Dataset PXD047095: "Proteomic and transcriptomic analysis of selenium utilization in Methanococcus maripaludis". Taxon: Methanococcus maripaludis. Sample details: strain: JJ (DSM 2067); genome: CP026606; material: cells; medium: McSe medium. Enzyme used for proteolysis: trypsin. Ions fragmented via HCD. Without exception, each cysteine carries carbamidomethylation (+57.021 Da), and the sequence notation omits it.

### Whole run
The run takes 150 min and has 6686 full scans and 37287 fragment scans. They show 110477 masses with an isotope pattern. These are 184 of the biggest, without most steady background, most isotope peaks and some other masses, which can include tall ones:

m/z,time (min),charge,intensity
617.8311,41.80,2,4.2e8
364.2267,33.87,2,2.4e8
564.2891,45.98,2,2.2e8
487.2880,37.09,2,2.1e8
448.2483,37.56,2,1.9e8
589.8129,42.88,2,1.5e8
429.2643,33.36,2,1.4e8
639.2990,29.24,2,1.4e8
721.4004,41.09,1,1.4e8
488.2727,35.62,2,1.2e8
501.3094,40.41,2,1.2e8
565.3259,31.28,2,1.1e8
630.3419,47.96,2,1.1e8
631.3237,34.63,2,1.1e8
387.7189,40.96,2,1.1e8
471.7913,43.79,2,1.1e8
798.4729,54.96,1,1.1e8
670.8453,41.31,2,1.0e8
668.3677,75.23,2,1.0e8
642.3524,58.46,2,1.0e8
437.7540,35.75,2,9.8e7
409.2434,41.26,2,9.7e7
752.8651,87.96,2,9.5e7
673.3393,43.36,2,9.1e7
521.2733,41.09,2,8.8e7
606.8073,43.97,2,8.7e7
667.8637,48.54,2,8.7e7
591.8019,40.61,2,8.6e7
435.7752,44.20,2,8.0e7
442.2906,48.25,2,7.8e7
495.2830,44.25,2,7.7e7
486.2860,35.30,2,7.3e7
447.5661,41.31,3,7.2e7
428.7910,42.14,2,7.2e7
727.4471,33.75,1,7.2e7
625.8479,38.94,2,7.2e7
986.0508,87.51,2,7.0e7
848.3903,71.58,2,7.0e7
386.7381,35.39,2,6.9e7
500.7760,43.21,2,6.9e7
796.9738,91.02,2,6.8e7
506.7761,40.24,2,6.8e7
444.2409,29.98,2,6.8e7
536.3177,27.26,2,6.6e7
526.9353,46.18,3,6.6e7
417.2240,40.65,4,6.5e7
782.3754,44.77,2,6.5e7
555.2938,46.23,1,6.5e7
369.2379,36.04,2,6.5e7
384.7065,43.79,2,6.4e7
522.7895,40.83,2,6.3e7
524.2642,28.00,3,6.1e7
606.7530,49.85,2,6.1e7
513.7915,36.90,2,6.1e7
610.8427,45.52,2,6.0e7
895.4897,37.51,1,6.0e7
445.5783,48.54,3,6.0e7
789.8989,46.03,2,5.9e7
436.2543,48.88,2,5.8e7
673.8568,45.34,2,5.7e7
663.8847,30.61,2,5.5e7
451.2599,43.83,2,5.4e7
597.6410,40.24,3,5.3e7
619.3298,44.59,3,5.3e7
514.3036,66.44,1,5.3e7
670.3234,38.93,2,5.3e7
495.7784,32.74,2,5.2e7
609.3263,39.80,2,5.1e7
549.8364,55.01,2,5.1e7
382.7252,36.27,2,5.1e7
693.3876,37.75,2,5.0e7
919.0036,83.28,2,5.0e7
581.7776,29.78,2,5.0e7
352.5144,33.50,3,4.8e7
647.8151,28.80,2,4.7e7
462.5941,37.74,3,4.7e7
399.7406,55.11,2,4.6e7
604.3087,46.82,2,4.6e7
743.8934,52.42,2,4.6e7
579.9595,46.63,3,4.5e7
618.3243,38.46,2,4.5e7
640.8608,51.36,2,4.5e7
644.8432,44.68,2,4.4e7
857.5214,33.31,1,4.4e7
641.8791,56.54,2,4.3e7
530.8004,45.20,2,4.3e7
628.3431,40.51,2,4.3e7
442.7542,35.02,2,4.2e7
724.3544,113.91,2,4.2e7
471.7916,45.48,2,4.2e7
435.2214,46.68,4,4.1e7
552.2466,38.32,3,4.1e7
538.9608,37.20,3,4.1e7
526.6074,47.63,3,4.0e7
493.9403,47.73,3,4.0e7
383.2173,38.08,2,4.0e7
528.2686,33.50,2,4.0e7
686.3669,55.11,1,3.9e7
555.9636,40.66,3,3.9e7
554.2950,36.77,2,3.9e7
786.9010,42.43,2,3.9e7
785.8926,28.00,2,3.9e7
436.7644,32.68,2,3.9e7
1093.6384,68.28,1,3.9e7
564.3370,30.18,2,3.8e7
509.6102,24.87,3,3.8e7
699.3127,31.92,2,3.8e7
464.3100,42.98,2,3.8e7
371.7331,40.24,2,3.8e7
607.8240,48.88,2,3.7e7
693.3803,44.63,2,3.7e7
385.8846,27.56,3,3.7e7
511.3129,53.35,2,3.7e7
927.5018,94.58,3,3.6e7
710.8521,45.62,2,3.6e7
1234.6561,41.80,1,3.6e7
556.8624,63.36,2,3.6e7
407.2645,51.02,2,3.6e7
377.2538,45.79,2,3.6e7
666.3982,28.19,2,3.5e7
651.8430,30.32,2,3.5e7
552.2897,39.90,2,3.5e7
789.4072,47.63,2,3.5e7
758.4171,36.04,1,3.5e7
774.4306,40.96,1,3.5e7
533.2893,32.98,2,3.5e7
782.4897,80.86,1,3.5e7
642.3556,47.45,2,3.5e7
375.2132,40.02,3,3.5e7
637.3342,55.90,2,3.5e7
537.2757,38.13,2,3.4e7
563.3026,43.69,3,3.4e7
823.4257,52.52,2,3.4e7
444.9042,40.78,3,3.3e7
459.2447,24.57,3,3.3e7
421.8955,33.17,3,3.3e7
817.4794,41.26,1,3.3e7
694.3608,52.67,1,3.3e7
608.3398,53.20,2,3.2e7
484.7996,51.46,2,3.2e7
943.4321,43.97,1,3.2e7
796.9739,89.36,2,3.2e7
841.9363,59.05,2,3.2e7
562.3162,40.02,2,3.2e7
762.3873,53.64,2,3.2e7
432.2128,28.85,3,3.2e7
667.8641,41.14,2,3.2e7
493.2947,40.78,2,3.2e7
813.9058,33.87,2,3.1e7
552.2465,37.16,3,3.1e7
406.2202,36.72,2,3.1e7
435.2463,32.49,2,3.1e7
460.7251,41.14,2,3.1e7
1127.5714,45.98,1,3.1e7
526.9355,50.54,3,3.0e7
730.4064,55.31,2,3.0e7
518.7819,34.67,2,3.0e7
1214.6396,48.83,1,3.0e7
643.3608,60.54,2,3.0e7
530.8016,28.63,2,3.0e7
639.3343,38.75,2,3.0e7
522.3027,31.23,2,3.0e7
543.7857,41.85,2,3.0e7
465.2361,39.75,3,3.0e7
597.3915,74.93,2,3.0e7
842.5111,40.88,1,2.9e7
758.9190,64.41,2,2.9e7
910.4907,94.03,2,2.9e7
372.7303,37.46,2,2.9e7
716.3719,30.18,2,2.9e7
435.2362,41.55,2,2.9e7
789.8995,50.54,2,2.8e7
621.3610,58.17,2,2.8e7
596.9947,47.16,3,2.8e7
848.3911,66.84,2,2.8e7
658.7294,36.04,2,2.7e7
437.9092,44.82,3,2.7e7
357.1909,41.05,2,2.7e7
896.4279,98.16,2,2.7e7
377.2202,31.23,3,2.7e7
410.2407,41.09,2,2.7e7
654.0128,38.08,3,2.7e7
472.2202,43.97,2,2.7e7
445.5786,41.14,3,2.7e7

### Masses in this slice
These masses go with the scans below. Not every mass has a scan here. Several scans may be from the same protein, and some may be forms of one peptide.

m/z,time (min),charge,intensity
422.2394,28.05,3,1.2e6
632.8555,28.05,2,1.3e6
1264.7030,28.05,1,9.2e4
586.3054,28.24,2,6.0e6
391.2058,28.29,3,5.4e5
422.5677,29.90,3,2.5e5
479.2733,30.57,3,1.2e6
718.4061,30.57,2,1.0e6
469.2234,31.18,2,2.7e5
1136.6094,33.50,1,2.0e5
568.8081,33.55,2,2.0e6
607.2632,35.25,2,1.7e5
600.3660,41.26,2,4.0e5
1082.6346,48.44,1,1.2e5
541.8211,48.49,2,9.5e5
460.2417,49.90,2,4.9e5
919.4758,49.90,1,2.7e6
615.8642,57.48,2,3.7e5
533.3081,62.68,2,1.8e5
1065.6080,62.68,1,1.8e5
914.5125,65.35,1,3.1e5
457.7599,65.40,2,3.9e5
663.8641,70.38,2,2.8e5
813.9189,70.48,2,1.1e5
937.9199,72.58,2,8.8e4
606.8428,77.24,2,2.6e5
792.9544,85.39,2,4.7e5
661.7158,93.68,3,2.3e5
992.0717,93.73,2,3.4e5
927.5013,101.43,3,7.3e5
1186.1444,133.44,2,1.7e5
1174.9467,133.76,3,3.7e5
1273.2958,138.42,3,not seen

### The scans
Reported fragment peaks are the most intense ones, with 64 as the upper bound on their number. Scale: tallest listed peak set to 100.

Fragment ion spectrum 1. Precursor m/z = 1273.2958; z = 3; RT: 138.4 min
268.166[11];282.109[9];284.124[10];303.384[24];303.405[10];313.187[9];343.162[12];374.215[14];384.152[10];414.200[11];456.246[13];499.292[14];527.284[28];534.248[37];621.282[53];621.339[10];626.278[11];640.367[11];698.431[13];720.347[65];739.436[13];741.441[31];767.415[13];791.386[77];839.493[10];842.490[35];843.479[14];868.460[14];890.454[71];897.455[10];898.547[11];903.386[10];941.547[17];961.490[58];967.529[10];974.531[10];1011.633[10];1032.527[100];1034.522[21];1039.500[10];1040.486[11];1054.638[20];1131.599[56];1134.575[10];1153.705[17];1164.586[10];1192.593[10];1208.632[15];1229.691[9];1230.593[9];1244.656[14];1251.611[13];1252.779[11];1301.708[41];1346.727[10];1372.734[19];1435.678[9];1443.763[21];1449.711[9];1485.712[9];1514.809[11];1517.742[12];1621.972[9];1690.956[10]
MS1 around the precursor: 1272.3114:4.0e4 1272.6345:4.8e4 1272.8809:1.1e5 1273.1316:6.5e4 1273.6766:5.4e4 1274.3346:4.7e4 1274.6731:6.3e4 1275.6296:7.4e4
Fragment assignments: no assignments
Suggested sequence: unassigned

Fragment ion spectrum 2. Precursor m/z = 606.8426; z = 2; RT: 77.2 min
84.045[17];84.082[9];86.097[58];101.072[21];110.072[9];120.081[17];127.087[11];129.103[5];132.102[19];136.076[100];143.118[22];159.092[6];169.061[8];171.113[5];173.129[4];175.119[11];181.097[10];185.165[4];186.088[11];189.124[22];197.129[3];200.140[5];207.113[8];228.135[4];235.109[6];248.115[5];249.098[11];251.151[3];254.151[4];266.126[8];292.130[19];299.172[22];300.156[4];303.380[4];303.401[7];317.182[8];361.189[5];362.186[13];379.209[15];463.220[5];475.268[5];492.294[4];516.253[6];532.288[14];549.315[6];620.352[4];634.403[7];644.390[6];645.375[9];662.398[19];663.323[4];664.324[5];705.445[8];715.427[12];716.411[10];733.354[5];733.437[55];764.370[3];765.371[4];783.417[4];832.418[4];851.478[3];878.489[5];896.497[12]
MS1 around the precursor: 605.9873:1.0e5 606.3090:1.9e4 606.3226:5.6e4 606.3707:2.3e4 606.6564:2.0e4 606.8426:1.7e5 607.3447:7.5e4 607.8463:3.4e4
Fragment assignments:
  132.10 y1 +L
  189.12 y2 +G
  317.18 y3 +Q
  266.13 b2 +QH
  379.21 b3 +L
  492.29 b4 +L
  549.32 b5 +G
  662.40 b6 +L
  733.44 b7 +A
  896.50 b8 +Y
  171.11 y2-H2O
  299.17 y3-H2O
  300.16 y3-NH3
  463.22 y4-NH3
  248.12 b2-H2O
  249.10 b2-NH3
  362.19 b3-NH3
  475.27 b4-NH3
  532.29 b5-NH3
  644.39 b6-H2O
  645.38 b6-NH3
  715.43 b7-H2O
  716.41 b7-NH3
  878.49 b8-H2O
  101.07 a1
  634.40 a6
  705.45 a7
  186.09 int(QG)
  207.11 int(AY-CO)
  235.11 int(AY)
  251.15 int(HL)
  292.13 int(YQ)
  84.05 Imm-Q-NH3
  86.10 Imm-L/I
  110.07 Imm-H
  136.08 Imm-Y
Suggested sequence: QHLLGLAYQGL (prob. 99%)
Source protein: Methyl-coenzyme M reductase subunit beta (HNP88_001639, A0A7J9NPS6)

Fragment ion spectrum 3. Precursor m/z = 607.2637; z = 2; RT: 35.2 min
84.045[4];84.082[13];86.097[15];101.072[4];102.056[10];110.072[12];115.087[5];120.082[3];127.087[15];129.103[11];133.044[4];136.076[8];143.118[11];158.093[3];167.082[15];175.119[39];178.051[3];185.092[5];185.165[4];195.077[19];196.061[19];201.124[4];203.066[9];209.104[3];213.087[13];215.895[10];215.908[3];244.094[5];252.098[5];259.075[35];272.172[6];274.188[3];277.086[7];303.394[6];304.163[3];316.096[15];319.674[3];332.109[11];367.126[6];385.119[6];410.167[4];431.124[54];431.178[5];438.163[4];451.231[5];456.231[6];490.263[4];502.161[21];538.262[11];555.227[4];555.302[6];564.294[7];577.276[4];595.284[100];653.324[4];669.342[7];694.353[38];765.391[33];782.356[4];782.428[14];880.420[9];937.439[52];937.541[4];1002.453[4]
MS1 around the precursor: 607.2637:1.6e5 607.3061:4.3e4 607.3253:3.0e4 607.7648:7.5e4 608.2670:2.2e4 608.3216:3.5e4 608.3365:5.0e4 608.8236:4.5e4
Fragment assignments:
  175.12 y1 +R
  304.16 y2 +E
  451.23 y3 +F
  538.26 y4 +S
  595.28 y5 +G
  694.35 y6 +V
  765.39 y7 +A
  880.42 y8 +D
  937.44 y9 +G
  277.09 b2 +EM(+15.99)
  158.09 y1-NH3
  577.28 y5-H2O
  213.09 b2-CH4SO
  259.08 b2-H2O
  316.10 b3-H2O
  431.12 b4-H2O
  502.16 b5-H2O
  102.06 a1
  244.09 int(GDA)
  84.05 Imm-E-H2O
  120.08 Imm-F
Suggested sequence: EM(+15.99)GDAVGSFER (prob. 99%)
Source protein: Methyl-coenzyme M reductase subunit beta (HNP88_001639, A0A7J9NPS6)

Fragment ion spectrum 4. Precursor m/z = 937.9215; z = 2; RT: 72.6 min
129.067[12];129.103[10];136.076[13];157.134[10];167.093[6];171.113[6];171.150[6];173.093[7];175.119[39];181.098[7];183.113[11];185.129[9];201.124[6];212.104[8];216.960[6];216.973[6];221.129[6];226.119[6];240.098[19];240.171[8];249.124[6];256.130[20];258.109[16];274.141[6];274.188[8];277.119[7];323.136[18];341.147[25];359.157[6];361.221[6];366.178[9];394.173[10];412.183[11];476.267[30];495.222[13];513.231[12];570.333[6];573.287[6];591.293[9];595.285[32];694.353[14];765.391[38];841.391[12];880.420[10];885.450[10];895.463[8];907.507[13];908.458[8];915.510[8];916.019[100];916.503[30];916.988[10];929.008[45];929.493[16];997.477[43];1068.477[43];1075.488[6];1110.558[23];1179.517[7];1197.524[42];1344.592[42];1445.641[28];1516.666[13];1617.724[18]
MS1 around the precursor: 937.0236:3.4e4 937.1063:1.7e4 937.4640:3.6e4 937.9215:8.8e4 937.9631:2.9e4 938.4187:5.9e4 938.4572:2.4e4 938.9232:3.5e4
Relative to scan 3, the neutral mass is about 661.32 Da heavier. The peaks in common include that scan's y1, y5, y6, y7 and y8.
Fragment assignments:
  175.12 y1 +R
  595.29 y5
  694.35 y6 +V
  765.39 y7 +A
  880.42 y8 +D
  1068.48 y10 +MG
  1197.52 y11 +E
  1344.59 y12 +F
  1445.64 y13 +T
  1516.67 y14 +A
  1617.72 y15 +T
  258.11 b2 +EQ
  359.16 b3 +T
  1179.52 y11-H2O
  240.10 b2-H2O
  341.15 b3-H2O
  412.18 b4-H2O
  513.23 b5-H2O
  256.13 int(TAT-H2O)
  274.14 int(TAT)
Suggested sequence: EQTATFEMGDAVGSFER (prob. 99%)
Source protein: Methyl-coenzyme M reductase subunit beta (HNP88_001639, A0A7J9NPS6)

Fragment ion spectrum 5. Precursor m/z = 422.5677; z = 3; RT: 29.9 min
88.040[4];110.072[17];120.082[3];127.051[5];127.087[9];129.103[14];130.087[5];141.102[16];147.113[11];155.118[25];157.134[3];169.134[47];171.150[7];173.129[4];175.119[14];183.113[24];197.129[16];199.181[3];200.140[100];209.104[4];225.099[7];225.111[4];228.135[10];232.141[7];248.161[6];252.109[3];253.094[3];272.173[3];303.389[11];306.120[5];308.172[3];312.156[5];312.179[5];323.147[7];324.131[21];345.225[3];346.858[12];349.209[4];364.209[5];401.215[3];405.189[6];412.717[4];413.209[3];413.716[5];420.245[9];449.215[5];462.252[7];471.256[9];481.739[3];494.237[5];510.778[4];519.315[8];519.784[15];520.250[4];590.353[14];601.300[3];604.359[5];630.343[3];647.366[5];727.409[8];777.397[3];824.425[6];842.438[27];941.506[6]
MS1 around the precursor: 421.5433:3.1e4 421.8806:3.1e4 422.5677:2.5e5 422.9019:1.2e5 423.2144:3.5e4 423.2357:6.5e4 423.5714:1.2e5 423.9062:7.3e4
Fragment assignments:
  147.11 y1 +K
  248.16 y2 +T
  349.21 y3 +T
  420.25 y4 +A
  519.32 y5 +V
  590.35 y6 +A
  727.41 y7 +H
  364.21 y7++
  842.44 y8 +N(+0.98)
  941.51 y9 +V
  471.26 y9++
  519.78 y10++ +P
  346.86 y10+++
  228.14 b2 +NI
  129.10 y1-H2O
  130.09 y1-NH3
  824.43 y8-H2O
  412.72 y8-H2O++
  413.21 y8-NH3++
  462.25 y9-H2O++
  510.78 y10-H2O++
  200.14 a2
  169.13 int(PV-CO)
  197.13 int(PV)
  209.10 int(HA)
  225.10 int(N(+0.98)H-CO)
  253.09 int(N(+0.98)H)
  308.17 int(HAV)
  312.16 int(PVN(+0.98))
  324.13 int(N(+0.98)HA)
  449.22 int(PVN(+0.98)H)
  520.25 int(PVN(+0.98)HA)
  110.07 Imm-H
Suggested sequence: NIPVN(+0.98)HAVATTK (prob. 99%)
Source protein: Methyl-coenzyme M reductase subunit beta (HNP88_001639, A0A7J9NPS6)

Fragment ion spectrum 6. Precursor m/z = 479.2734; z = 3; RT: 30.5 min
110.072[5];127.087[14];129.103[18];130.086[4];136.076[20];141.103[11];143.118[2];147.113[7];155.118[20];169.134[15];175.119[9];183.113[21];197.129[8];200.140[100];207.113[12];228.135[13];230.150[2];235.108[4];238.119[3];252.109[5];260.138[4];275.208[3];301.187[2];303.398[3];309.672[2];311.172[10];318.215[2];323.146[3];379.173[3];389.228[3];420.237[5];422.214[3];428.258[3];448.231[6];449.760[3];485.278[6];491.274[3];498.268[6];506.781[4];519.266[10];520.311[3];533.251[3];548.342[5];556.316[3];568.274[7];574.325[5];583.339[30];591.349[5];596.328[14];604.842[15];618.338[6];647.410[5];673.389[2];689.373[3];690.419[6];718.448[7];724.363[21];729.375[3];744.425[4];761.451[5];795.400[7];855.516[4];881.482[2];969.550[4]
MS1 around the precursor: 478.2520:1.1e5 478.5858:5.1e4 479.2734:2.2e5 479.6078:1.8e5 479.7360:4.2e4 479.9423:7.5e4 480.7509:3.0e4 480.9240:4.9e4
Compared with scan 5, this peptide measures about 170.12 Da heavier. The peaks in common include that scan's b2 and y1. Moved by the same mass, divided by the ion's charge: scan 5's y9++ to 556.32 (y10++ here), y10++ to 604.84 (y11++ here).
Fragment assignments:
  147.11 y1 +K
  318.22 y2 +K(+43.01)
  520.31 y4 +TT
  591.35 y5 +A
  690.42 y6 +V
  761.45 y7 +A
  449.76 y8++ +H
  506.78 y9++ +N
  556.32 y10++ +V
  604.84 y11++ +P
  228.14 b2 +NI
  129.10 y1-H2O
  130.09 y1-NH3
  301.19 y2-NH3
  574.33 y5-NH3
  673.39 y6-NH3
  744.43 y7-NH3
  881.48 y8-NH3
  498.27 y9-NH3++
  596.33 y11-NH3++
  729.38 b7-NH3
  200.14 a2
  311.17 int(PVN)
  323.15 int(NHA)
  422.21 int(VNHA)
  448.23 int(PVNH)
  519.27 int(PVNHA)
  618.34 int(PVNHAV)
  110.07 Imm-H
Suggested sequence: NIPVNHAVATTK(+43.01)K (prob. 85%) / something unlisted (prob. 15%)
Source protein: Methyl-coenzyme M reductase subunit beta (HNP88_001639, A0A7J9NPS6)

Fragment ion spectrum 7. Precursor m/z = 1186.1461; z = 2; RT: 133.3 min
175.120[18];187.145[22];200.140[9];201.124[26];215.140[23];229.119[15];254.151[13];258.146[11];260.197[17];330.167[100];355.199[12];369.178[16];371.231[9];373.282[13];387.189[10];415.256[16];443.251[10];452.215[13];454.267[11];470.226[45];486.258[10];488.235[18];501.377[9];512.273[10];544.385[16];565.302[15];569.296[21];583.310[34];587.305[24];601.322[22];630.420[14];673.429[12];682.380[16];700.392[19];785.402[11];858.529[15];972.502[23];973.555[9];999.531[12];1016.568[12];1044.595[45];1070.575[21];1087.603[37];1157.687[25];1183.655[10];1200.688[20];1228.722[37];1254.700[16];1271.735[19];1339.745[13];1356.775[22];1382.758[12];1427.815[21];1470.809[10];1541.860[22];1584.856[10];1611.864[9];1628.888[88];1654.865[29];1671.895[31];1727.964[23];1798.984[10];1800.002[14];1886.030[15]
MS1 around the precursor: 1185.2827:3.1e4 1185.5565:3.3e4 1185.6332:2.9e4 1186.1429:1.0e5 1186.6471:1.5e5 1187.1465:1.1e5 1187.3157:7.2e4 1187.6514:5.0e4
Fragment assignments: no assignments
Suggested sequence: unknown

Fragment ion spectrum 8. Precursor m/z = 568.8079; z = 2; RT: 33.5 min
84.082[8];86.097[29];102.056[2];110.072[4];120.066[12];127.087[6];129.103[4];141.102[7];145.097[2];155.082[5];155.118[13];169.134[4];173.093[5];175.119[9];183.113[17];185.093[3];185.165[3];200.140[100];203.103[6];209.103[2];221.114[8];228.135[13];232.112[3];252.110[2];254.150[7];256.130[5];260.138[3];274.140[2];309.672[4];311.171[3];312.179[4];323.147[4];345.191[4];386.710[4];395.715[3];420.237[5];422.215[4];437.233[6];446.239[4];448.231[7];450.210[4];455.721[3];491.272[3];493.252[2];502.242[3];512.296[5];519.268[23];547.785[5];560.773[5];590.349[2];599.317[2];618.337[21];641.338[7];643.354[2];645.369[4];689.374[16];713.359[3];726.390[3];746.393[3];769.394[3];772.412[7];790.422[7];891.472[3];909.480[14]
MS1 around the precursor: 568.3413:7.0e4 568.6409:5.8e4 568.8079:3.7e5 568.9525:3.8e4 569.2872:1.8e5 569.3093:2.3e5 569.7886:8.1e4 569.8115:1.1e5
Fragment assignments:
  120.07 y1 +T
  221.11 y2 +T
  599.32 y6
  713.36 y7 +N
  909.48 y9 +PV
  228.14 b2 +NI
  746.39 b7
  102.06 y1-H2O
  203.10 y2-H2O
  274.14 y3-H2O
  891.47 y9-H2O
  446.24 y9-H2O++
  200.14 a2
  145.10 int(AT-CO)
  155.08 int(AT-H2O)
  173.09 int(AT)
  209.10 int(HA)
  252.11 int(NH)
  311.17 int(PVN)
  323.15 int(NHA)
  422.22 int(VNHA)
  448.23 int(PVNH)
  519.27 int(PVNHA)
  618.34 int(PVNHAV)
  86.10 Imm-L/I
  110.07 Imm-H
Suggested sequence: NIPVNHAVATT (prob. 99%)
Source protein: Methyl-coenzyme M reductase subunit beta (HNP88_001639, A0A7J9NPS6)

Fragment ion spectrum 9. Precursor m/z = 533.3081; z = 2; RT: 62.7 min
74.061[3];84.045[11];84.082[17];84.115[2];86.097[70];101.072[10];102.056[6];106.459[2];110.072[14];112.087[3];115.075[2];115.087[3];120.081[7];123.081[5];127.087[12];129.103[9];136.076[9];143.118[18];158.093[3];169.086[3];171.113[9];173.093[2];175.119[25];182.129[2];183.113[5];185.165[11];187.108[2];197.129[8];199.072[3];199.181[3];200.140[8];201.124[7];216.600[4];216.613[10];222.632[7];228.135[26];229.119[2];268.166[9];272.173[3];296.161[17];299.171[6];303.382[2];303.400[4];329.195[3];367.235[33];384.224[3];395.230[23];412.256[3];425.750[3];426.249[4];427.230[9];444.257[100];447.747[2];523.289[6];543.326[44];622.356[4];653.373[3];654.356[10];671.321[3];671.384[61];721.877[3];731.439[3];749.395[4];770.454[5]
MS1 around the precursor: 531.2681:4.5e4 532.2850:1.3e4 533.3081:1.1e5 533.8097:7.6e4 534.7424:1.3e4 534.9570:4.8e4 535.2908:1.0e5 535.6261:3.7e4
Fragment assignments:
  175.12 y1 +R
  444.26 y4 +PTA
  543.33 y5 +V
  671.38 y6 +Q
  770.45 y7 +V
  296.16 b3 +(-17.03)-QLA
  395.23 b4 +V
  523.29 b5 +Q
  622.36 b6 +V
  158.09 y1-NH3
  329.20 y3-H2O
  426.25 y4-H2O
  427.23 y4-NH3
  653.37 y6-H2O
  654.36 y6-NH3
  84.05 a1
  197.13 a2
  268.17 a3
  367.24 a4
  143.12 int(AV-CO)
  171.11 int(AV)
  173.09 int(TA)
  200.14 int(VQ-CO)
  228.14 int(VQ)
  299.17 int(AVQ)
  412.26 int(LAVQ)
  74.06 Imm-T
  86.10 Imm-L/I
  101.07 Imm-Q
  112.09 Imm-R-NH3
Suggested sequence: (-17.03)-QLAVQVPTAR (prob. 99%)
Source protein: Methyl-coenzyme M reductase subunit beta (HNP88_001639, A0A7J9NPS6)

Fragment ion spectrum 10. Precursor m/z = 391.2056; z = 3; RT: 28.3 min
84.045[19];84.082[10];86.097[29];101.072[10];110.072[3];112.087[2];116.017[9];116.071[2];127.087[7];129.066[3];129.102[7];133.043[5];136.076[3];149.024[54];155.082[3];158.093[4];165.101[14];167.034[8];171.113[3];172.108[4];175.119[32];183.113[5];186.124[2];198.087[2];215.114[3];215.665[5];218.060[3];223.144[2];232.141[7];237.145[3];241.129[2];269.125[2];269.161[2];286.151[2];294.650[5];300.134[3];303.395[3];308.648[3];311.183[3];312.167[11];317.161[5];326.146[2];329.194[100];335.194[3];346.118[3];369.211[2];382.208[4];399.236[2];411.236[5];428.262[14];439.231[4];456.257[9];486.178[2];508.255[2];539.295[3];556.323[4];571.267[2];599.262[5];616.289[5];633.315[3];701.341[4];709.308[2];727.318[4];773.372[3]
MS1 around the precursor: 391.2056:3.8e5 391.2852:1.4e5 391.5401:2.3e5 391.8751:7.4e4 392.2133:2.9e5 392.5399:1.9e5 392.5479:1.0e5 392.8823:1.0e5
Fragment assignments:
  175.12 y1 +R
  232.14 y2 +G
  329.19 y3 +P
  165.10 y3++
  428.26 y4 +V
  556.32 y5 +Q
  773.37 y7 +GC
  508.26 y10++ +GGK
  399.24 b4
  456.26 b5 +G
  616.29 b6 +C
  308.65 b6++
  158.09 y1-NH3
  215.11 y2-NH3
  311.18 y3-H2O
  312.17 y3-NH3
  411.24 y4-NH3
  539.30 y5-NH3
  382.21 b4-NH3
  439.23 b5-NH3
  599.26 b6-NH3
  300.13 b6-NH3++
  727.32 b7-NH3
  129.10 a1
  186.12 a2
  127.09 int(PG-CO)
  155.08 int(PG)
  218.06 int(GC)
  346.12 int(GCQ)
  84.05 Imm-Q-NH3
  84.08 Imm-K-NH3
  86.10 Imm-L/I
  101.07 Imm-Q
  112.09 Imm-R-NH3
  133.04 Imm-C(cam)
Suggested sequence: (+43.01)-IGGKGCQVPGR (prob. 50%) / IGGK(+43.01)GCQVPGR (prob. 40%)
Source protein: Methyl-coenzyme M reductase subunit beta (HNP88_001639, A0A7J9NPS6)

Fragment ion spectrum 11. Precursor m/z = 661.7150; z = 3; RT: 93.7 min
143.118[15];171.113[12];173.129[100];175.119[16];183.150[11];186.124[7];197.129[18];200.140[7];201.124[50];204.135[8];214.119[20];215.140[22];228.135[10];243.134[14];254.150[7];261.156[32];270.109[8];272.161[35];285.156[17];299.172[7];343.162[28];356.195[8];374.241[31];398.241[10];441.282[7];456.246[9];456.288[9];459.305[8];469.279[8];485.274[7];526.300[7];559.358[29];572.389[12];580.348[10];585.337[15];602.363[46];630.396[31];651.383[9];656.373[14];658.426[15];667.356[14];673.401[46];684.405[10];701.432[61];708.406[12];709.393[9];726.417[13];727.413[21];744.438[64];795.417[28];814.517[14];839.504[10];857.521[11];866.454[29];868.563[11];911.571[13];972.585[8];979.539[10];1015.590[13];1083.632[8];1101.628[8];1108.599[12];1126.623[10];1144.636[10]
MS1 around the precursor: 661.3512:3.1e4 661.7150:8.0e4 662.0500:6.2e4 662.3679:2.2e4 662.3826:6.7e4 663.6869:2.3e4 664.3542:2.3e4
Fragment assignments:
  204.14 y2 +GK
  261.16 y3 +G
  374.24 y4 +I
  602.36 y6 +GK(+43.01)
  673.40 y7 +A
  744.44 y8 +A
  857.52 y9 +L
  1015.59 y11 +GT
  1144.64 y12 +E
  201.12 b2 +TV
  272.16 b3 +A
  485.27 b5 +VN
  726.42 b8 +LAG
  839.50 b9 +I
  1126.62 b12 +EGT
  186.12 y2-H2O
  585.34 y6-NH3
  656.37 y7-NH3
  727.41 y8-NH3
  254.15 b3-H2O
  580.35 b6-H2O
  651.38 b7-H2O
  708.41 b8-H2O
  709.39 b8-NH3
  1108.60 b12-H2O
  173.13 a2
  143.12 int(VA-CO)
  171.11 int(VA)
  197.13 int(TL-H2O)
  200.14 int(NL-CO)
  214.12 int(VN)
  215.14 int(TL)
  228.14 int(NL)
  243.13 int(IE)
  285.16 int(AVN)
  299.17 int(NLA)
  356.20 int(NLAG)
  398.24 int(AVNL)
Suggested sequence: TVAVNLAGIEGTLAAGK(+43.01)IGGK (prob. 90%)
Source protein: Methyl-coenzyme M reductase subunit beta (HNP88_001639, A0A7J9NPS6)

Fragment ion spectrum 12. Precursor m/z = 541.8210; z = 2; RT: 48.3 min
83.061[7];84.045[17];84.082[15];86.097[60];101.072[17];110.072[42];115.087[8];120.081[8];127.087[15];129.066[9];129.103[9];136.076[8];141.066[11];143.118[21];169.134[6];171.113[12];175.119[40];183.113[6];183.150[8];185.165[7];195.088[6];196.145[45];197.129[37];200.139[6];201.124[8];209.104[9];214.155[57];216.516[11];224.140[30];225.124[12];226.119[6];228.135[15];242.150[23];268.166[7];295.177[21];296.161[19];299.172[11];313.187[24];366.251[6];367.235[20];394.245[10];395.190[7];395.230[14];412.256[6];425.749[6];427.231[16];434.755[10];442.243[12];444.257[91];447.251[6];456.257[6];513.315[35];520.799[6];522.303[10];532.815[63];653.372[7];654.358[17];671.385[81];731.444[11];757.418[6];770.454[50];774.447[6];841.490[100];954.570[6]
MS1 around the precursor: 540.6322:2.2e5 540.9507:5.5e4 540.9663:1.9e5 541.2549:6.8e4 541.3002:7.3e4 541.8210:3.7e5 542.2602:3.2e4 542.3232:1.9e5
Relative to scan 9, this peptide measures about 17.03 Da heavier. Shared peaks include that scan's y1, y4, y6 and y7. Moved by the same mass: that scan's b3 to 313.19, b4 to 412.26.
Fragment assignments:
  175.12 y1 +R
  444.26 y4 +PTA
  671.39 y6 +QV
  770.45 y7 +V
  841.49 y8 +A
  954.57 y9 +L
  242.15 b2 +QL
  313.19 b3 +A
  412.26 b4 +V
  427.23 y4-NH3
  653.37 y6-H2O
  654.36 y6-NH3
  224.14 b2-H2O
  225.12 b2-NH3
  295.18 b3-H2O
  296.16 b3-NH3
  394.25 b4-H2O
  395.23 b4-NH3
  522.30 b5-H2O
  101.07 a1
  214.16 a2
  532.82 precursor-H2O++
  143.12 int(AV-CO)
  169.13 int(VP-CO)
  171.11 int(AV)
  197.13 int(VP)
  200.14 int(VQ-CO)
  228.14 int(VQ)
  299.17 int(AVQ)
  84.05 Imm-Q-NH3
  86.10 Imm-L/I
Suggested sequence: QLAVQVPTAR (prob. 99%)
Source protein: Methyl-coenzyme M reductase subunit beta (HNP88_001639, A0A7J9NPS6)

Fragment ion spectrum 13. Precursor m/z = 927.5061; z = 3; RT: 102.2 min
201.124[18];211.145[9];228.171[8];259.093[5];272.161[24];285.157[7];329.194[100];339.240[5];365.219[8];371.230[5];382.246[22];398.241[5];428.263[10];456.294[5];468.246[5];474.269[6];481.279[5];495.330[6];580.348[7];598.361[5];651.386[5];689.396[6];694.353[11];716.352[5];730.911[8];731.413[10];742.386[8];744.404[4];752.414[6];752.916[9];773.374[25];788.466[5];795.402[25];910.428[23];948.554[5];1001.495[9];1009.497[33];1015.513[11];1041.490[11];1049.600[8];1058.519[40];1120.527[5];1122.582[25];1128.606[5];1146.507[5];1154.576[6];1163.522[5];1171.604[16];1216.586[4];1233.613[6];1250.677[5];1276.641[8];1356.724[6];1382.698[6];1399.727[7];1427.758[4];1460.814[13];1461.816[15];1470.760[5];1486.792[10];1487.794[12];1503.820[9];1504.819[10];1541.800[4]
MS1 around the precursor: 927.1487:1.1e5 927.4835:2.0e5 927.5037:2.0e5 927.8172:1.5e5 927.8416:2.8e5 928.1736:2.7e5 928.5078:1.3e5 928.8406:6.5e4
Fragment assignments:
  329.19 y3 +PGR
  428.26 y4 +V
  716.35 y6 +CQ
  773.37 y7 +G
  1015.51 y10 +GGK
  1128.61 y11 +I
  201.12 b2 +TV
  272.16 b3 +A
  371.23 b4 +V
  598.36 b6 +NL
  468.25 b5-NH3
  580.35 b6-H2O
  651.39 b7-H2O
  285.16 int(AVN)
  398.24 int(AVNL)
Suggested sequence: TVAVNLAGIEGTLAAGK(+86.04)IGGKGCQVPGR (prob. 30%) / something unlisted (prob. 70%)
Source protein: Methyl-coenzyme M reductase subunit beta (HNP88_001639, A0A7J9NPS6), if the peptide is right

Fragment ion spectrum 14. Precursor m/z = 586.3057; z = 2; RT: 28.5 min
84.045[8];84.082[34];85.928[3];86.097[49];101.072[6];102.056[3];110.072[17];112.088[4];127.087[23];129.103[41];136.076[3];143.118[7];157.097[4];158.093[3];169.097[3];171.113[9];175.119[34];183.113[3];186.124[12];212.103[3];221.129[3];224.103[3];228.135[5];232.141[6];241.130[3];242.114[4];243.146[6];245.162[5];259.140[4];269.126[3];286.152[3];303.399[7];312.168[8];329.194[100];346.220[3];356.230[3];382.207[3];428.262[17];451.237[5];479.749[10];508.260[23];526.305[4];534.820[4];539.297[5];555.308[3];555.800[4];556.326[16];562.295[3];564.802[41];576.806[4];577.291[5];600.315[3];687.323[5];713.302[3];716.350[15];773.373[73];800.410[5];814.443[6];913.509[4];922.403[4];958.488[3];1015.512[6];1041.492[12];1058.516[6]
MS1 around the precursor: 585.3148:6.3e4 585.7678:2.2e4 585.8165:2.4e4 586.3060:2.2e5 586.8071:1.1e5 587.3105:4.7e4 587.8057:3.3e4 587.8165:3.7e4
Fragment assignments: no assignments
Suggested sequence: unassigned

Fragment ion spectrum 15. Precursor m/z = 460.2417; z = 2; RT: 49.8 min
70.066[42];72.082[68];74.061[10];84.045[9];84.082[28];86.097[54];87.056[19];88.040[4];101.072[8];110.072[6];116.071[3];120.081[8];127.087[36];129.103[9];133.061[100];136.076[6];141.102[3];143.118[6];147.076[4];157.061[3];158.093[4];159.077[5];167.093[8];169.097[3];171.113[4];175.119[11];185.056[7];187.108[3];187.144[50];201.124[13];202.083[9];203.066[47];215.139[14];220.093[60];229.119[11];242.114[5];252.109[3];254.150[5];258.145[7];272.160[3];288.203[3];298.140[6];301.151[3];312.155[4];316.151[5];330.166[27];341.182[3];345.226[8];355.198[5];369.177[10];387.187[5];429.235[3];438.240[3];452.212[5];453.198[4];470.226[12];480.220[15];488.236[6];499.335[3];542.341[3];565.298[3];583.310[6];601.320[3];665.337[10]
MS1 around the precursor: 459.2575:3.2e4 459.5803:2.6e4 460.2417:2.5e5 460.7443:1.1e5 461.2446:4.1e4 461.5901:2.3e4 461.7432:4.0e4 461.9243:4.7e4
Fragment assignments:
  133.06 y1 +N
  220.09 y2 +S
  215.14 b2 +TL
  330.17 b3 +D
  601.32 b6 +ISA
  202.08 y2-H2O
  203.07 y2-NH3
  301.15 y3-H2O
  312.16 b3-H2O
  583.31 b6-H2O
  74.06 a1
  187.14 a2
  143.12 int(AV-CO)
  159.08 int(SA)
  169.10 int(VS-H2O)
  171.11 int(AV)
  187.11 int(VS)
  201.12 int(IS)
  229.12 int(LD)
  254.15 int(ISA-H2O)
  258.15 int(SAV)
  272.16 int(ISA)
  298.14 int(DIS-H2O)
  316.15 int(DIS)
  387.19 int(DISA)
  429.24 int(LDIS)
  72.08 Imm-V
  86.10 Imm-L/I
  87.06 Imm-N
  88.04 Imm-D
Suggested sequence: TLDISAVSN (prob. 98%)
Source protein: Methyl-coenzyme M reductase subunit beta (HNP88_001639, A0A7J9NPS6)

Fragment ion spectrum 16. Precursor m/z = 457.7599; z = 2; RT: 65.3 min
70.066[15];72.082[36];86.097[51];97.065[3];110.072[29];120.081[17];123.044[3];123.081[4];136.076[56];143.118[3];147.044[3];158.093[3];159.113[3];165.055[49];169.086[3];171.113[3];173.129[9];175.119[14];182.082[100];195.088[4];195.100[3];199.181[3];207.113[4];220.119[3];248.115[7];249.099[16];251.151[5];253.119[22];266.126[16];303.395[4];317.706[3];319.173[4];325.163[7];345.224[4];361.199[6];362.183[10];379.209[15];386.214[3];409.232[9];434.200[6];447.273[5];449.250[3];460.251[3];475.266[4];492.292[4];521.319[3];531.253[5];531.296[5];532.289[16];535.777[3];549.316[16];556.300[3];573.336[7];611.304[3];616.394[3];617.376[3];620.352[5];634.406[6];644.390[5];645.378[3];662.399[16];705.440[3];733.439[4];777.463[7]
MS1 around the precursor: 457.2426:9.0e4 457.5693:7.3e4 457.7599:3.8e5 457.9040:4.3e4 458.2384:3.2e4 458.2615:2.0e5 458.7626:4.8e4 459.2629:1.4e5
Compared with scan 2, this peptide measures about 298.17 Da lighter. The peaks in common include that scan's b2, b3, b4, b5, b6 and b7.
Fragment assignments:
  182.08 y1 +Y
  253.12 y2 +A
  266.13 b2 +QH
  379.21 b3 +L
  492.29 b4 +L
  549.32 b5 +G
  662.40 b6 +L
  733.44 b7 +A
  248.12 b2-H2O
  249.10 b2-NH3
  361.20 b3-H2O
  362.18 b3-NH3
  475.27 b4-NH3
  532.29 b5-NH3
  644.39 b6-H2O
  645.38 b6-NH3
  521.32 a5
  634.41 a6
  705.44 a7
  449.25 precursor-NH3++
  143.12 int(LG-CO)
  171.11 int(LG)
  251.15 int(HL)
  86.10 Imm-L/I
  110.07 Imm-H
  136.08 Imm-Y
Suggested sequence: QHLLGLAY (prob. 99%)
Source protein: Methyl-coenzyme M reductase subunit beta (HNP88_001639, A0A7J9NPS6)

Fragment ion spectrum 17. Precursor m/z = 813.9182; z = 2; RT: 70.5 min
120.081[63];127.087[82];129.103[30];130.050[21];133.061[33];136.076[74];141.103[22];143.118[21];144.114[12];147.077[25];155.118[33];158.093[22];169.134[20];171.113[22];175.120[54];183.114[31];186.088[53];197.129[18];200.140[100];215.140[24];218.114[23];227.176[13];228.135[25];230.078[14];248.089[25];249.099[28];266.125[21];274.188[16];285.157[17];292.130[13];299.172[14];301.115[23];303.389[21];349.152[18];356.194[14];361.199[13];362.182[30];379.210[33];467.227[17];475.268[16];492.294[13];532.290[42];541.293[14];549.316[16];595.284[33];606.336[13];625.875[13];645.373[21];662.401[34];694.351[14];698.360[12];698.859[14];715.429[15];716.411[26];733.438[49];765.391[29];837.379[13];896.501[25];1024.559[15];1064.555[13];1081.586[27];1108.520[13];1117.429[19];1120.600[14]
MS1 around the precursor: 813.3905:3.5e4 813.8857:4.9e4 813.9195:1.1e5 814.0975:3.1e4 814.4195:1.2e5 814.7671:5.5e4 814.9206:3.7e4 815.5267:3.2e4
Against scan 2, this peptide measures about 414.15 Da heavier. Recurring here: scan 2's b2, b3, b4, b5, b6, b7 and b8.
Fragment assignments:
  133.06 y1 +N
  248.09 y2 +D
  266.13 b2 +QH
  379.21 b3 +L
  492.29 b4 +L
  549.32 b5 +G
  662.40 b6 +L
  733.44 b7 +A
  896.50 b8 +Y
  1024.56 b9 +Q
  1081.59 b10 +G
  541.29 b10++
  230.08 y2-H2O
  301.12 y3-H2O
  249.10 b2-NH3
  361.20 b3-H2O
  362.18 b3-NH3
  475.27 b4-NH3
  532.29 b5-NH3
  645.37 b6-NH3
  715.43 b7-H2O
  716.41 b7-NH3
  1064.56 b10-NH3
  285.16 int(GLN)
  299.17 int(QGL)
  349.15 int(YQG)
  356.19 int(GLNA)
  136.08 Imm-Y
Suggested sequence: QHLLGLAYQGLNADN (prob. 99%)
Source protein: Methyl-coenzyme M reductase subunit beta (HNP88_001639, A0A7J9NPS6)

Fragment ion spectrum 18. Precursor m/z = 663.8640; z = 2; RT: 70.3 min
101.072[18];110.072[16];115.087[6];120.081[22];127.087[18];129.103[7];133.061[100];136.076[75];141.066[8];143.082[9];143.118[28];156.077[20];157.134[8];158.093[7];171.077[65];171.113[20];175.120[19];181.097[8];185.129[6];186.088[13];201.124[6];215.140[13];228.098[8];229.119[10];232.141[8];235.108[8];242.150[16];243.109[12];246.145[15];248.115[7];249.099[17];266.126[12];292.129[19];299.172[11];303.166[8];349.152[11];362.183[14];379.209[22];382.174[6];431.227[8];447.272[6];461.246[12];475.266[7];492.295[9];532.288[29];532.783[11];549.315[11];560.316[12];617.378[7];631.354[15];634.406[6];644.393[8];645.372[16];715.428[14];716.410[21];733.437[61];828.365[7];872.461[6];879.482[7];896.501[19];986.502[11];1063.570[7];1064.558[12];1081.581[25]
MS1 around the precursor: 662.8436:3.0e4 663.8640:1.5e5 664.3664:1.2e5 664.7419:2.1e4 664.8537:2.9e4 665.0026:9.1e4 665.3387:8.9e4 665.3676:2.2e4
Relative to scan 2, this peptide measures about 114.04 Da heavier. Recurring here: scan 2's b2, b3, b4, b5, b7 and b8. Shifted by that mass: that scan's y1 to 246.15 (y2 here), y2 to 303.17 (y3 here), y3 to 431.23 (y4 here).
Fragment assignments:
  133.06 y1 +N
  246.15 y2 +L
  303.17 y3 +G
  431.23 y4 +Q
  266.13 b2 +QH
  379.21 b3 +L
  492.30 b4 +L
  549.32 b5 +G
  733.44 b7 +LA
  896.50 b8 +Y
  1081.58 b10 +QG
  229.12 y2-NH3
  248.12 b2-H2O
  249.10 b2-NH3
  362.18 b3-NH3
  475.27 b4-NH3
  532.29 b5-NH3
  644.39 b6-H2O
  645.37 b6-NH3
  715.43 b7-H2O
  716.41 b7-NH3
  879.48 b8-NH3
  1063.57 b10-H2O
  1064.56 b10-NH3
  532.78 b10-NH3++
  101.07 a1
  143.12 int(LG-CO)
  157.13 int(LA-CO)
  158.09 int(QG-CO)
  171.11 int(LG)
  185.13 int(LA)
  186.09 int(QG)
  235.11 int(AY)
  242.15 int(GLA)
  292.13 int(YQ)
  299.17 int(QGL)
  349.15 int(YQG)
  110.07 Imm-H
  136.08 Imm-Y
Suggested sequence: QHLLGLAYQGLN (prob. 99%)
Source protein: Methyl-coenzyme M reductase subunit beta (HNP88_001639, A0A7J9NPS6)

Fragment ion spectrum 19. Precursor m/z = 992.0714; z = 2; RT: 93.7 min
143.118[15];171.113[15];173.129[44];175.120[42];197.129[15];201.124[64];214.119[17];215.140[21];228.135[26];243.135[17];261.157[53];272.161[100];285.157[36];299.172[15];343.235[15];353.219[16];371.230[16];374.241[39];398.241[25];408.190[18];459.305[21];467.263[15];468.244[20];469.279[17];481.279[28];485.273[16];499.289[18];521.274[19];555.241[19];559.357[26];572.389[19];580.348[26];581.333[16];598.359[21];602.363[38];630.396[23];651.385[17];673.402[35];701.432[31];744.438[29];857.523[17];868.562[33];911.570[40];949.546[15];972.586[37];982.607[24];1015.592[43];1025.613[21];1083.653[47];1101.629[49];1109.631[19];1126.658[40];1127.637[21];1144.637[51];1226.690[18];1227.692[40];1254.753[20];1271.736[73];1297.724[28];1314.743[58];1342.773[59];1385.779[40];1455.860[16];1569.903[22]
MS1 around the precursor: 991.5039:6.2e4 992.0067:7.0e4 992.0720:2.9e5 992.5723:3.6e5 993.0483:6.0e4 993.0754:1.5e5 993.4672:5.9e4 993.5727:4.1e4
The same neutral mass as scan 11, in a different charge state and at about the same time. Shared peaks include scan 11's y3, y4, y6, y7, y8, y9, y11 and y12.
Fragment assignments:
  261.16 y3 +GGK
  374.24 y4 +I
  602.36 y6 +GK(+43.01)
  673.40 y7 +A
  744.44 y8 +A
  857.52 y9 +L
  1015.59 y11 +GT
  1144.64 y12 +E
  1314.74 y14 +GI
  1385.78 y15 +A
  201.12 b2 +TV
  272.16 b3 +A
  371.23 b4 +V
  485.27 b5 +N
  598.36 b6 +L
  1297.72 y14-NH3
  353.22 b4-H2O
  467.26 b5-H2O
  468.24 b5-NH3
  580.35 b6-H2O
  581.33 b6-NH3
  651.39 b7-H2O
  173.13 a2
  343.24 a4
  143.12 int(VA-CO)
  171.11 int(VA)
  197.13 int(TL-H2O)
  214.12 int(VN)
  215.14 int(TL)
  228.14 int(NL)
  243.14 int(IE)
  285.16 int(AVN)
  299.17 int(NLA)
  398.24 int(AVNL)
Suggested sequence: TVAVNLAGIEGTLAAGK(+43.01)IGGK (prob. 90%)
Source protein: Methyl-coenzyme M reductase subunit beta (HNP88_001639, A0A7J9NPS6)

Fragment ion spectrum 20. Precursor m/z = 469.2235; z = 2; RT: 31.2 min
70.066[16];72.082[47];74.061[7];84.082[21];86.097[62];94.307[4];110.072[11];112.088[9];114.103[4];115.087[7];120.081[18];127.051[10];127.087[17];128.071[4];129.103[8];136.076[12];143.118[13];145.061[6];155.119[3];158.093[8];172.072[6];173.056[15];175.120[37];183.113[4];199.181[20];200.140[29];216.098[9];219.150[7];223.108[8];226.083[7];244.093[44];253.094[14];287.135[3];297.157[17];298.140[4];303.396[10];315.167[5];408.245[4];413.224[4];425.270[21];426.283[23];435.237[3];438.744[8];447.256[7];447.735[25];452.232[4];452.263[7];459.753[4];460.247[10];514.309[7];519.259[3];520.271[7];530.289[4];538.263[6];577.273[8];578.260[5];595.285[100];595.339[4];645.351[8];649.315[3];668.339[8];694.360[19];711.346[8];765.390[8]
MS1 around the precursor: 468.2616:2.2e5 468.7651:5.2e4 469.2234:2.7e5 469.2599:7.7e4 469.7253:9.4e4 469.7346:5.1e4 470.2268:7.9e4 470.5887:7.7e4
Against scan 4, this peptide measures about 937.40 Da lighter. Recurring here: scan 4's y1, y5, y6 and y7.
Fragment assignments:
  175.12 y1 +R
  538.26 y4 +SFE
  595.29 y5 +G
  694.36 y6 +V
  765.39 y7 +A
  173.06 b2 +GD
  244.09 b3 +A
  158.09 y1-NH3
  287.14 y2-NH3
  577.27 y5-H2O
  578.26 y5-NH3
  226.08 b3-H2O
  145.06 a2
  216.10 a3
  315.17 int(AVGS)
  72.08 Imm-V
  112.09 Imm-R-NH3
  120.08 Imm-F
Suggested sequence: GDAVGSFER (prob. 99%)
Source protein: Methyl-coenzyme M reductase subunit beta (HNP88_001639, A0A7J9NPS6)

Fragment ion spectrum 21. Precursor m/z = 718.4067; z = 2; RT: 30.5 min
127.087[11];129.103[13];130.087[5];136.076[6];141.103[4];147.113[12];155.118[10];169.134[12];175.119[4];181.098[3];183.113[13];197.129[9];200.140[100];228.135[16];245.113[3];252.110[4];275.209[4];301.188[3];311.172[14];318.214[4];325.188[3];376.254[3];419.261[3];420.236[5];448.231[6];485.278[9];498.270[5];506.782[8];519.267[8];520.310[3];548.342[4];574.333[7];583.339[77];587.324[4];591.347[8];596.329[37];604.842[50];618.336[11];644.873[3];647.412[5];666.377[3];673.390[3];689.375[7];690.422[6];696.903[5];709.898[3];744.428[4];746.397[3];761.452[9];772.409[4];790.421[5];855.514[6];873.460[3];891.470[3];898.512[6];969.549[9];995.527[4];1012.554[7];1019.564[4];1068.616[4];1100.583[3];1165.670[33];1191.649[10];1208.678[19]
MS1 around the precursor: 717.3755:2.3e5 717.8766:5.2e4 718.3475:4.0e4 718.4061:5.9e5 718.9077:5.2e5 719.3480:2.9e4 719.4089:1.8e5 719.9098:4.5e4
The same neutral mass as scan 6, in a different charge state and at about the same time. The peaks in common include that scan's y1, y2, y4, y5, y6, y7, y9++ and y11++.
Fragment assignments:
  147.11 y1 +K
  318.21 y2 +K(+43.01)
  419.26 y3 +T
  520.31 y4 +T
  591.35 y5 +A
  690.42 y6 +V
  761.45 y7 +A
  898.51 y8 +H
  1012.55 y9 +N
  506.78 y9++
  1208.68 y11 +PV
  604.84 y11++
  228.14 b2 +NI
  325.19 b3 +P
  746.40 b7
  129.10 y1-H2O
  130.09 y1-NH3
  301.19 y2-NH3
  673.39 y6-NH3
  744.43 y7-NH3
  995.53 y9-NH3
  498.27 y9-NH3++
  1191.65 y11-NH3
  596.33 y11-NH3++
  1100.58 b11-H2O
  200.14 a2
  709.90 precursor-NH3++
  169.13 int(PV-CO)
  197.13 int(PV)
  252.11 int(NH)
  311.17 int(PVN)
  448.23 int(PVNH)
  519.27 int(PVNHA)
  618.34 int(PVNHAV)
Suggested sequence: NIPVNHAVATTK(+43.01)K (prob. 85%) / something unlisted (prob. 15%)
Source protein: Methyl-coenzyme M reductase subunit beta (HNP88_001639, A0A7J9NPS6)

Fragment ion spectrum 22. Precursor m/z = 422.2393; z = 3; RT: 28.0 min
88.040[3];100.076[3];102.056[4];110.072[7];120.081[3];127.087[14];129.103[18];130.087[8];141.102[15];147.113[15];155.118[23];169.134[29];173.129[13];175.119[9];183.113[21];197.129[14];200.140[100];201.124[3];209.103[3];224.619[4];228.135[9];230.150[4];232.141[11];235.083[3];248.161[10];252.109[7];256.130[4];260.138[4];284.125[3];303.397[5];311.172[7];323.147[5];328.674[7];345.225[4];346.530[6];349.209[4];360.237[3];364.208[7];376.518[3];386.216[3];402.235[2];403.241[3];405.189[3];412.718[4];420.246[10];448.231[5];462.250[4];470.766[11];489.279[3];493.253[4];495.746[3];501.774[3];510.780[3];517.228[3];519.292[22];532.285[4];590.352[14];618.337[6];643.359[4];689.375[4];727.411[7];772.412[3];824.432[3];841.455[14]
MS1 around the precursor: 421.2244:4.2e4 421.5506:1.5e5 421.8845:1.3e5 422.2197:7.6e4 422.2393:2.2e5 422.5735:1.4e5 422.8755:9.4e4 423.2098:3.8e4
Against scan 5, this peptide measures about 0.99 Da lighter. Recurring here: scan 5's b2, y1, y2, y3, y4, y6, y7 and y7++. Shifted by that mass, divided by the ion's charge: scan 5's y8 to 841.46, y9++ to 470.77, y10++ to 519.29, y10+++ to 346.53.
Fragment assignments:
  147.11 y1 +K
  248.16 y2 +T
  349.21 y3 +T
  420.25 y4 +A
  590.35 y6 +AV
  727.41 y7 +H
  364.21 y7++
  841.46 y8 +N
  470.77 y9++ +V
  519.29 y10++ +P
  346.53 y10+++
  228.14 b2 +NI
  129.10 y1-H2O
  130.09 y1-NH3
  230.15 y2-H2O
  402.24 y4-H2O
  824.43 y8-NH3
  412.72 y8-NH3++
  462.25 y9-NH3++
  510.78 y10-NH3++
  200.14 a2
  169.13 int(PV-CO)
  197.13 int(PV)
  209.10 int(HA)
  252.11 int(NH)
  311.17 int(PVN)
  323.15 int(NHA)
  448.23 int(PVNH)
  618.34 int(PVNHAV)
  110.07 Imm-H
Suggested sequence: NIPVNHAVATTK (prob. 99%)
Source protein: Methyl-coenzyme M reductase subunit beta (HNP88_001639, A0A7J9NPS6)

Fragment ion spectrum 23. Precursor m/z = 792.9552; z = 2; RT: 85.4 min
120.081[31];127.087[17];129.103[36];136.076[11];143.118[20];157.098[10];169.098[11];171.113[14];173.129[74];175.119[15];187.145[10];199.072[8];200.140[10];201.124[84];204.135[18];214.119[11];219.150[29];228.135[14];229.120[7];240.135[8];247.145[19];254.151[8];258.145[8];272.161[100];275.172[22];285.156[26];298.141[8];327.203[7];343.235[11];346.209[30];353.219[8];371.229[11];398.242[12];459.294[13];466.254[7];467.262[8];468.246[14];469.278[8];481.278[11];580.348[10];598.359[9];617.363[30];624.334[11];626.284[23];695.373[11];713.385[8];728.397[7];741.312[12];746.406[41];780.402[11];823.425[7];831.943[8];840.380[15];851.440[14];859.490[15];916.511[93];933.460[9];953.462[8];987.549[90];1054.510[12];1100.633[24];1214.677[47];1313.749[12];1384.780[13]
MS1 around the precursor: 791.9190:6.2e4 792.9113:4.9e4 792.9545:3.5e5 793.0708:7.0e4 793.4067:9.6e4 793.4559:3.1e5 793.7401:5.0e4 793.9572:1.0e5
Relative to scan 11, the neutral mass is about 398.23 Da lighter. The peaks in common include scan 11's b2, b3 and y2. Moved by the same mass: that scan's y7 to 275.17 (y3 here), y8 to 346.21 (y4 here), y9 to 459.29 (y5 here), y11 to 617.36 (y7 here), y12 to 746.41 (y8 here).
Fragment assignments:
  204.14 y2 +GK
  275.17 y3 +A
  346.21 y4 +A
  459.29 y5 +L
  617.36 y7 +GT
  746.41 y8 +E
  859.49 y9 +I
  916.51 y10 +G
  987.55 y11 +A
  1100.63 y12 +L
  1214.68 y13 +N
  1313.75 y14 +V
  1384.78 y15 +A
  201.12 b2 +TV
  272.16 b3 +A
  371.23 b4 +V
  598.36 b6 +NL
  129.10 y1-H2O
  258.15 y3-NH3
  728.40 y8-H2O
  254.15 b3-H2O
  353.22 b4-H2O
  467.26 b5-H2O
  468.25 b5-NH3
  580.35 b6-H2O
  173.13 a2
  343.24 a4
  143.12 int(VA-CO)
  171.11 int(VA)
  200.14 int(NL-CO)
  214.12 int(VN)
  228.14 int(NL)
  285.16 int(AVN)
  327.20 int(VNL)
  398.24 int(AVNL)
Suggested sequence: TVAVNLAGIEGTLAAGK (prob. 99%)
Source protein: Methyl-coenzyme M reductase subunit beta (HNP88_001639, A0A7J9NPS6)

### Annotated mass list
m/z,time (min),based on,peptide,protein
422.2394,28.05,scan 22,NIPVNHAVATTK,Methyl-coenzyme M reductase subunit beta (A0A7J9NPS6)
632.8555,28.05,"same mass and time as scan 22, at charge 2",NIPVNHAVATTK,Methyl-coenzyme M reductase subunit beta (A0A7J9NPS6)
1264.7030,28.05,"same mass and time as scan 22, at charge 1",NIPVNHAVATTK,Methyl-coenzyme M reductase subunit beta (A0A7J9NPS6)
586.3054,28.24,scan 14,unassigned,-
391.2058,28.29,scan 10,(+43.01)-IGGKGCQVPGR (site uncertain),Methyl-coenzyme M reductase subunit beta (A0A7J9NPS6)
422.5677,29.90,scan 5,NIPVN(+0.98)HAVATTK,Methyl-coenzyme M reductase subunit beta (A0A7J9NPS6)
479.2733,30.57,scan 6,NIPVNHAVATTK(+43.01)K,Methyl-coenzyme M reductase subunit beta (A0A7J9NPS6)
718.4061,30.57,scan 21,NIPVNHAVATTK(+43.01)K,Methyl-coenzyme M reductase subunit beta (A0A7J9NPS6)
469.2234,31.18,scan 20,GDAVGSFER,Methyl-coenzyme M reductase subunit beta (A0A7J9NPS6)
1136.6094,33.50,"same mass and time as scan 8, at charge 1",NIPVNHAVATT,Methyl-coenzyme M reductase subunit beta (A0A7J9NPS6)
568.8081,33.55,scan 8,NIPVNHAVATT,Methyl-coenzyme M reductase subunit beta (A0A7J9NPS6)
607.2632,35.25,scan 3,EM(+15.99)GDAVGSFER,Methyl-coenzyme M reductase subunit beta (A0A7J9NPS6)
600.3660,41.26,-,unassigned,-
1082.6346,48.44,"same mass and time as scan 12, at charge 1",QLAVQVPTAR,Methyl-coenzyme M reductase subunit beta (A0A7J9NPS6)
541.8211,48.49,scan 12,QLAVQVPTAR,Methyl-coenzyme M reductase subunit beta (A0A7J9NPS6)
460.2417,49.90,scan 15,TLDISAVSN,Methyl-coenzyme M reductase subunit beta (A0A7J9NPS6)
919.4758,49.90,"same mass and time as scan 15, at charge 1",TLDISAVSN,Methyl-coenzyme M reductase subunit beta (A0A7J9NPS6)
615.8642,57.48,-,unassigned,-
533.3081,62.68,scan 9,(-17.03)-QLAVQVPTAR,Methyl-coenzyme M reductase subunit beta (A0A7J9NPS6)
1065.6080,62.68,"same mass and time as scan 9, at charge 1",(-17.03)-QLAVQVPTAR,Methyl-coenzyme M reductase subunit beta (A0A7J9NPS6)
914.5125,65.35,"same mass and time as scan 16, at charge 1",QHLLGLAY,Methyl-coenzyme M reductase subunit beta (A0A7J9NPS6)
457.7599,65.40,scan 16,QHLLGLAY,Methyl-coenzyme M reductase subunit beta (A0A7J9NPS6)
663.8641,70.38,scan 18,QHLLGLAYQGLN,Methyl-coenzyme M reductase subunit beta (A0A7J9NPS6)
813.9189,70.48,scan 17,QHLLGLAYQGLNADN,Methyl-coenzyme M reductase subunit beta (A0A7J9NPS6)
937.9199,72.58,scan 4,EQTATFEMGDAVGSFER,Methyl-coenzyme M reductase subunit beta (A0A7J9NPS6)
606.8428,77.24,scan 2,QHLLGLAYQGL,Methyl-coenzyme M reductase subunit beta (A0A7J9NPS6)
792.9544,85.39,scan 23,TVAVNLAGIEGTLAAGK,Methyl-coenzyme M reductase subunit beta (A0A7J9NPS6)
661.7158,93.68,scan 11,TVAVNLAGIEGTLAAGK(+43.01)IGGK,Methyl-coenzyme M reductase subunit beta (A0A7J9NPS6)
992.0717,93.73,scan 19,TVAVNLAGIEGTLAAGK(+43.01)IGGK,Methyl-coenzyme M reductase subunit beta (A0A7J9NPS6)
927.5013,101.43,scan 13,TVAVNLAGIEGTLAAGK(+86.04)IGGKGCQVPGR (only a guess),"Methyl-coenzyme M reductase subunit beta (A0A7J9NPS6), if the peptide is right"
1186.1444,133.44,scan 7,unassigned,-
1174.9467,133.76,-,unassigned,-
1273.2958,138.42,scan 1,unassigned,-

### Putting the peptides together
- Scans 2, 3, 4, 5, 6, 8, 9, 10, 11, 12, 15, 16, 17, 18, 19, 20, 21, 22 and 23: 15 peptides of Methyl-coenzyme M reductase subunit beta (HNP88_001639, A0A7J9NPS6). These scans cover residues 45-81, 111-120, 194-206 and 219-250 of its 443 residues. Scan 13 may belong here too.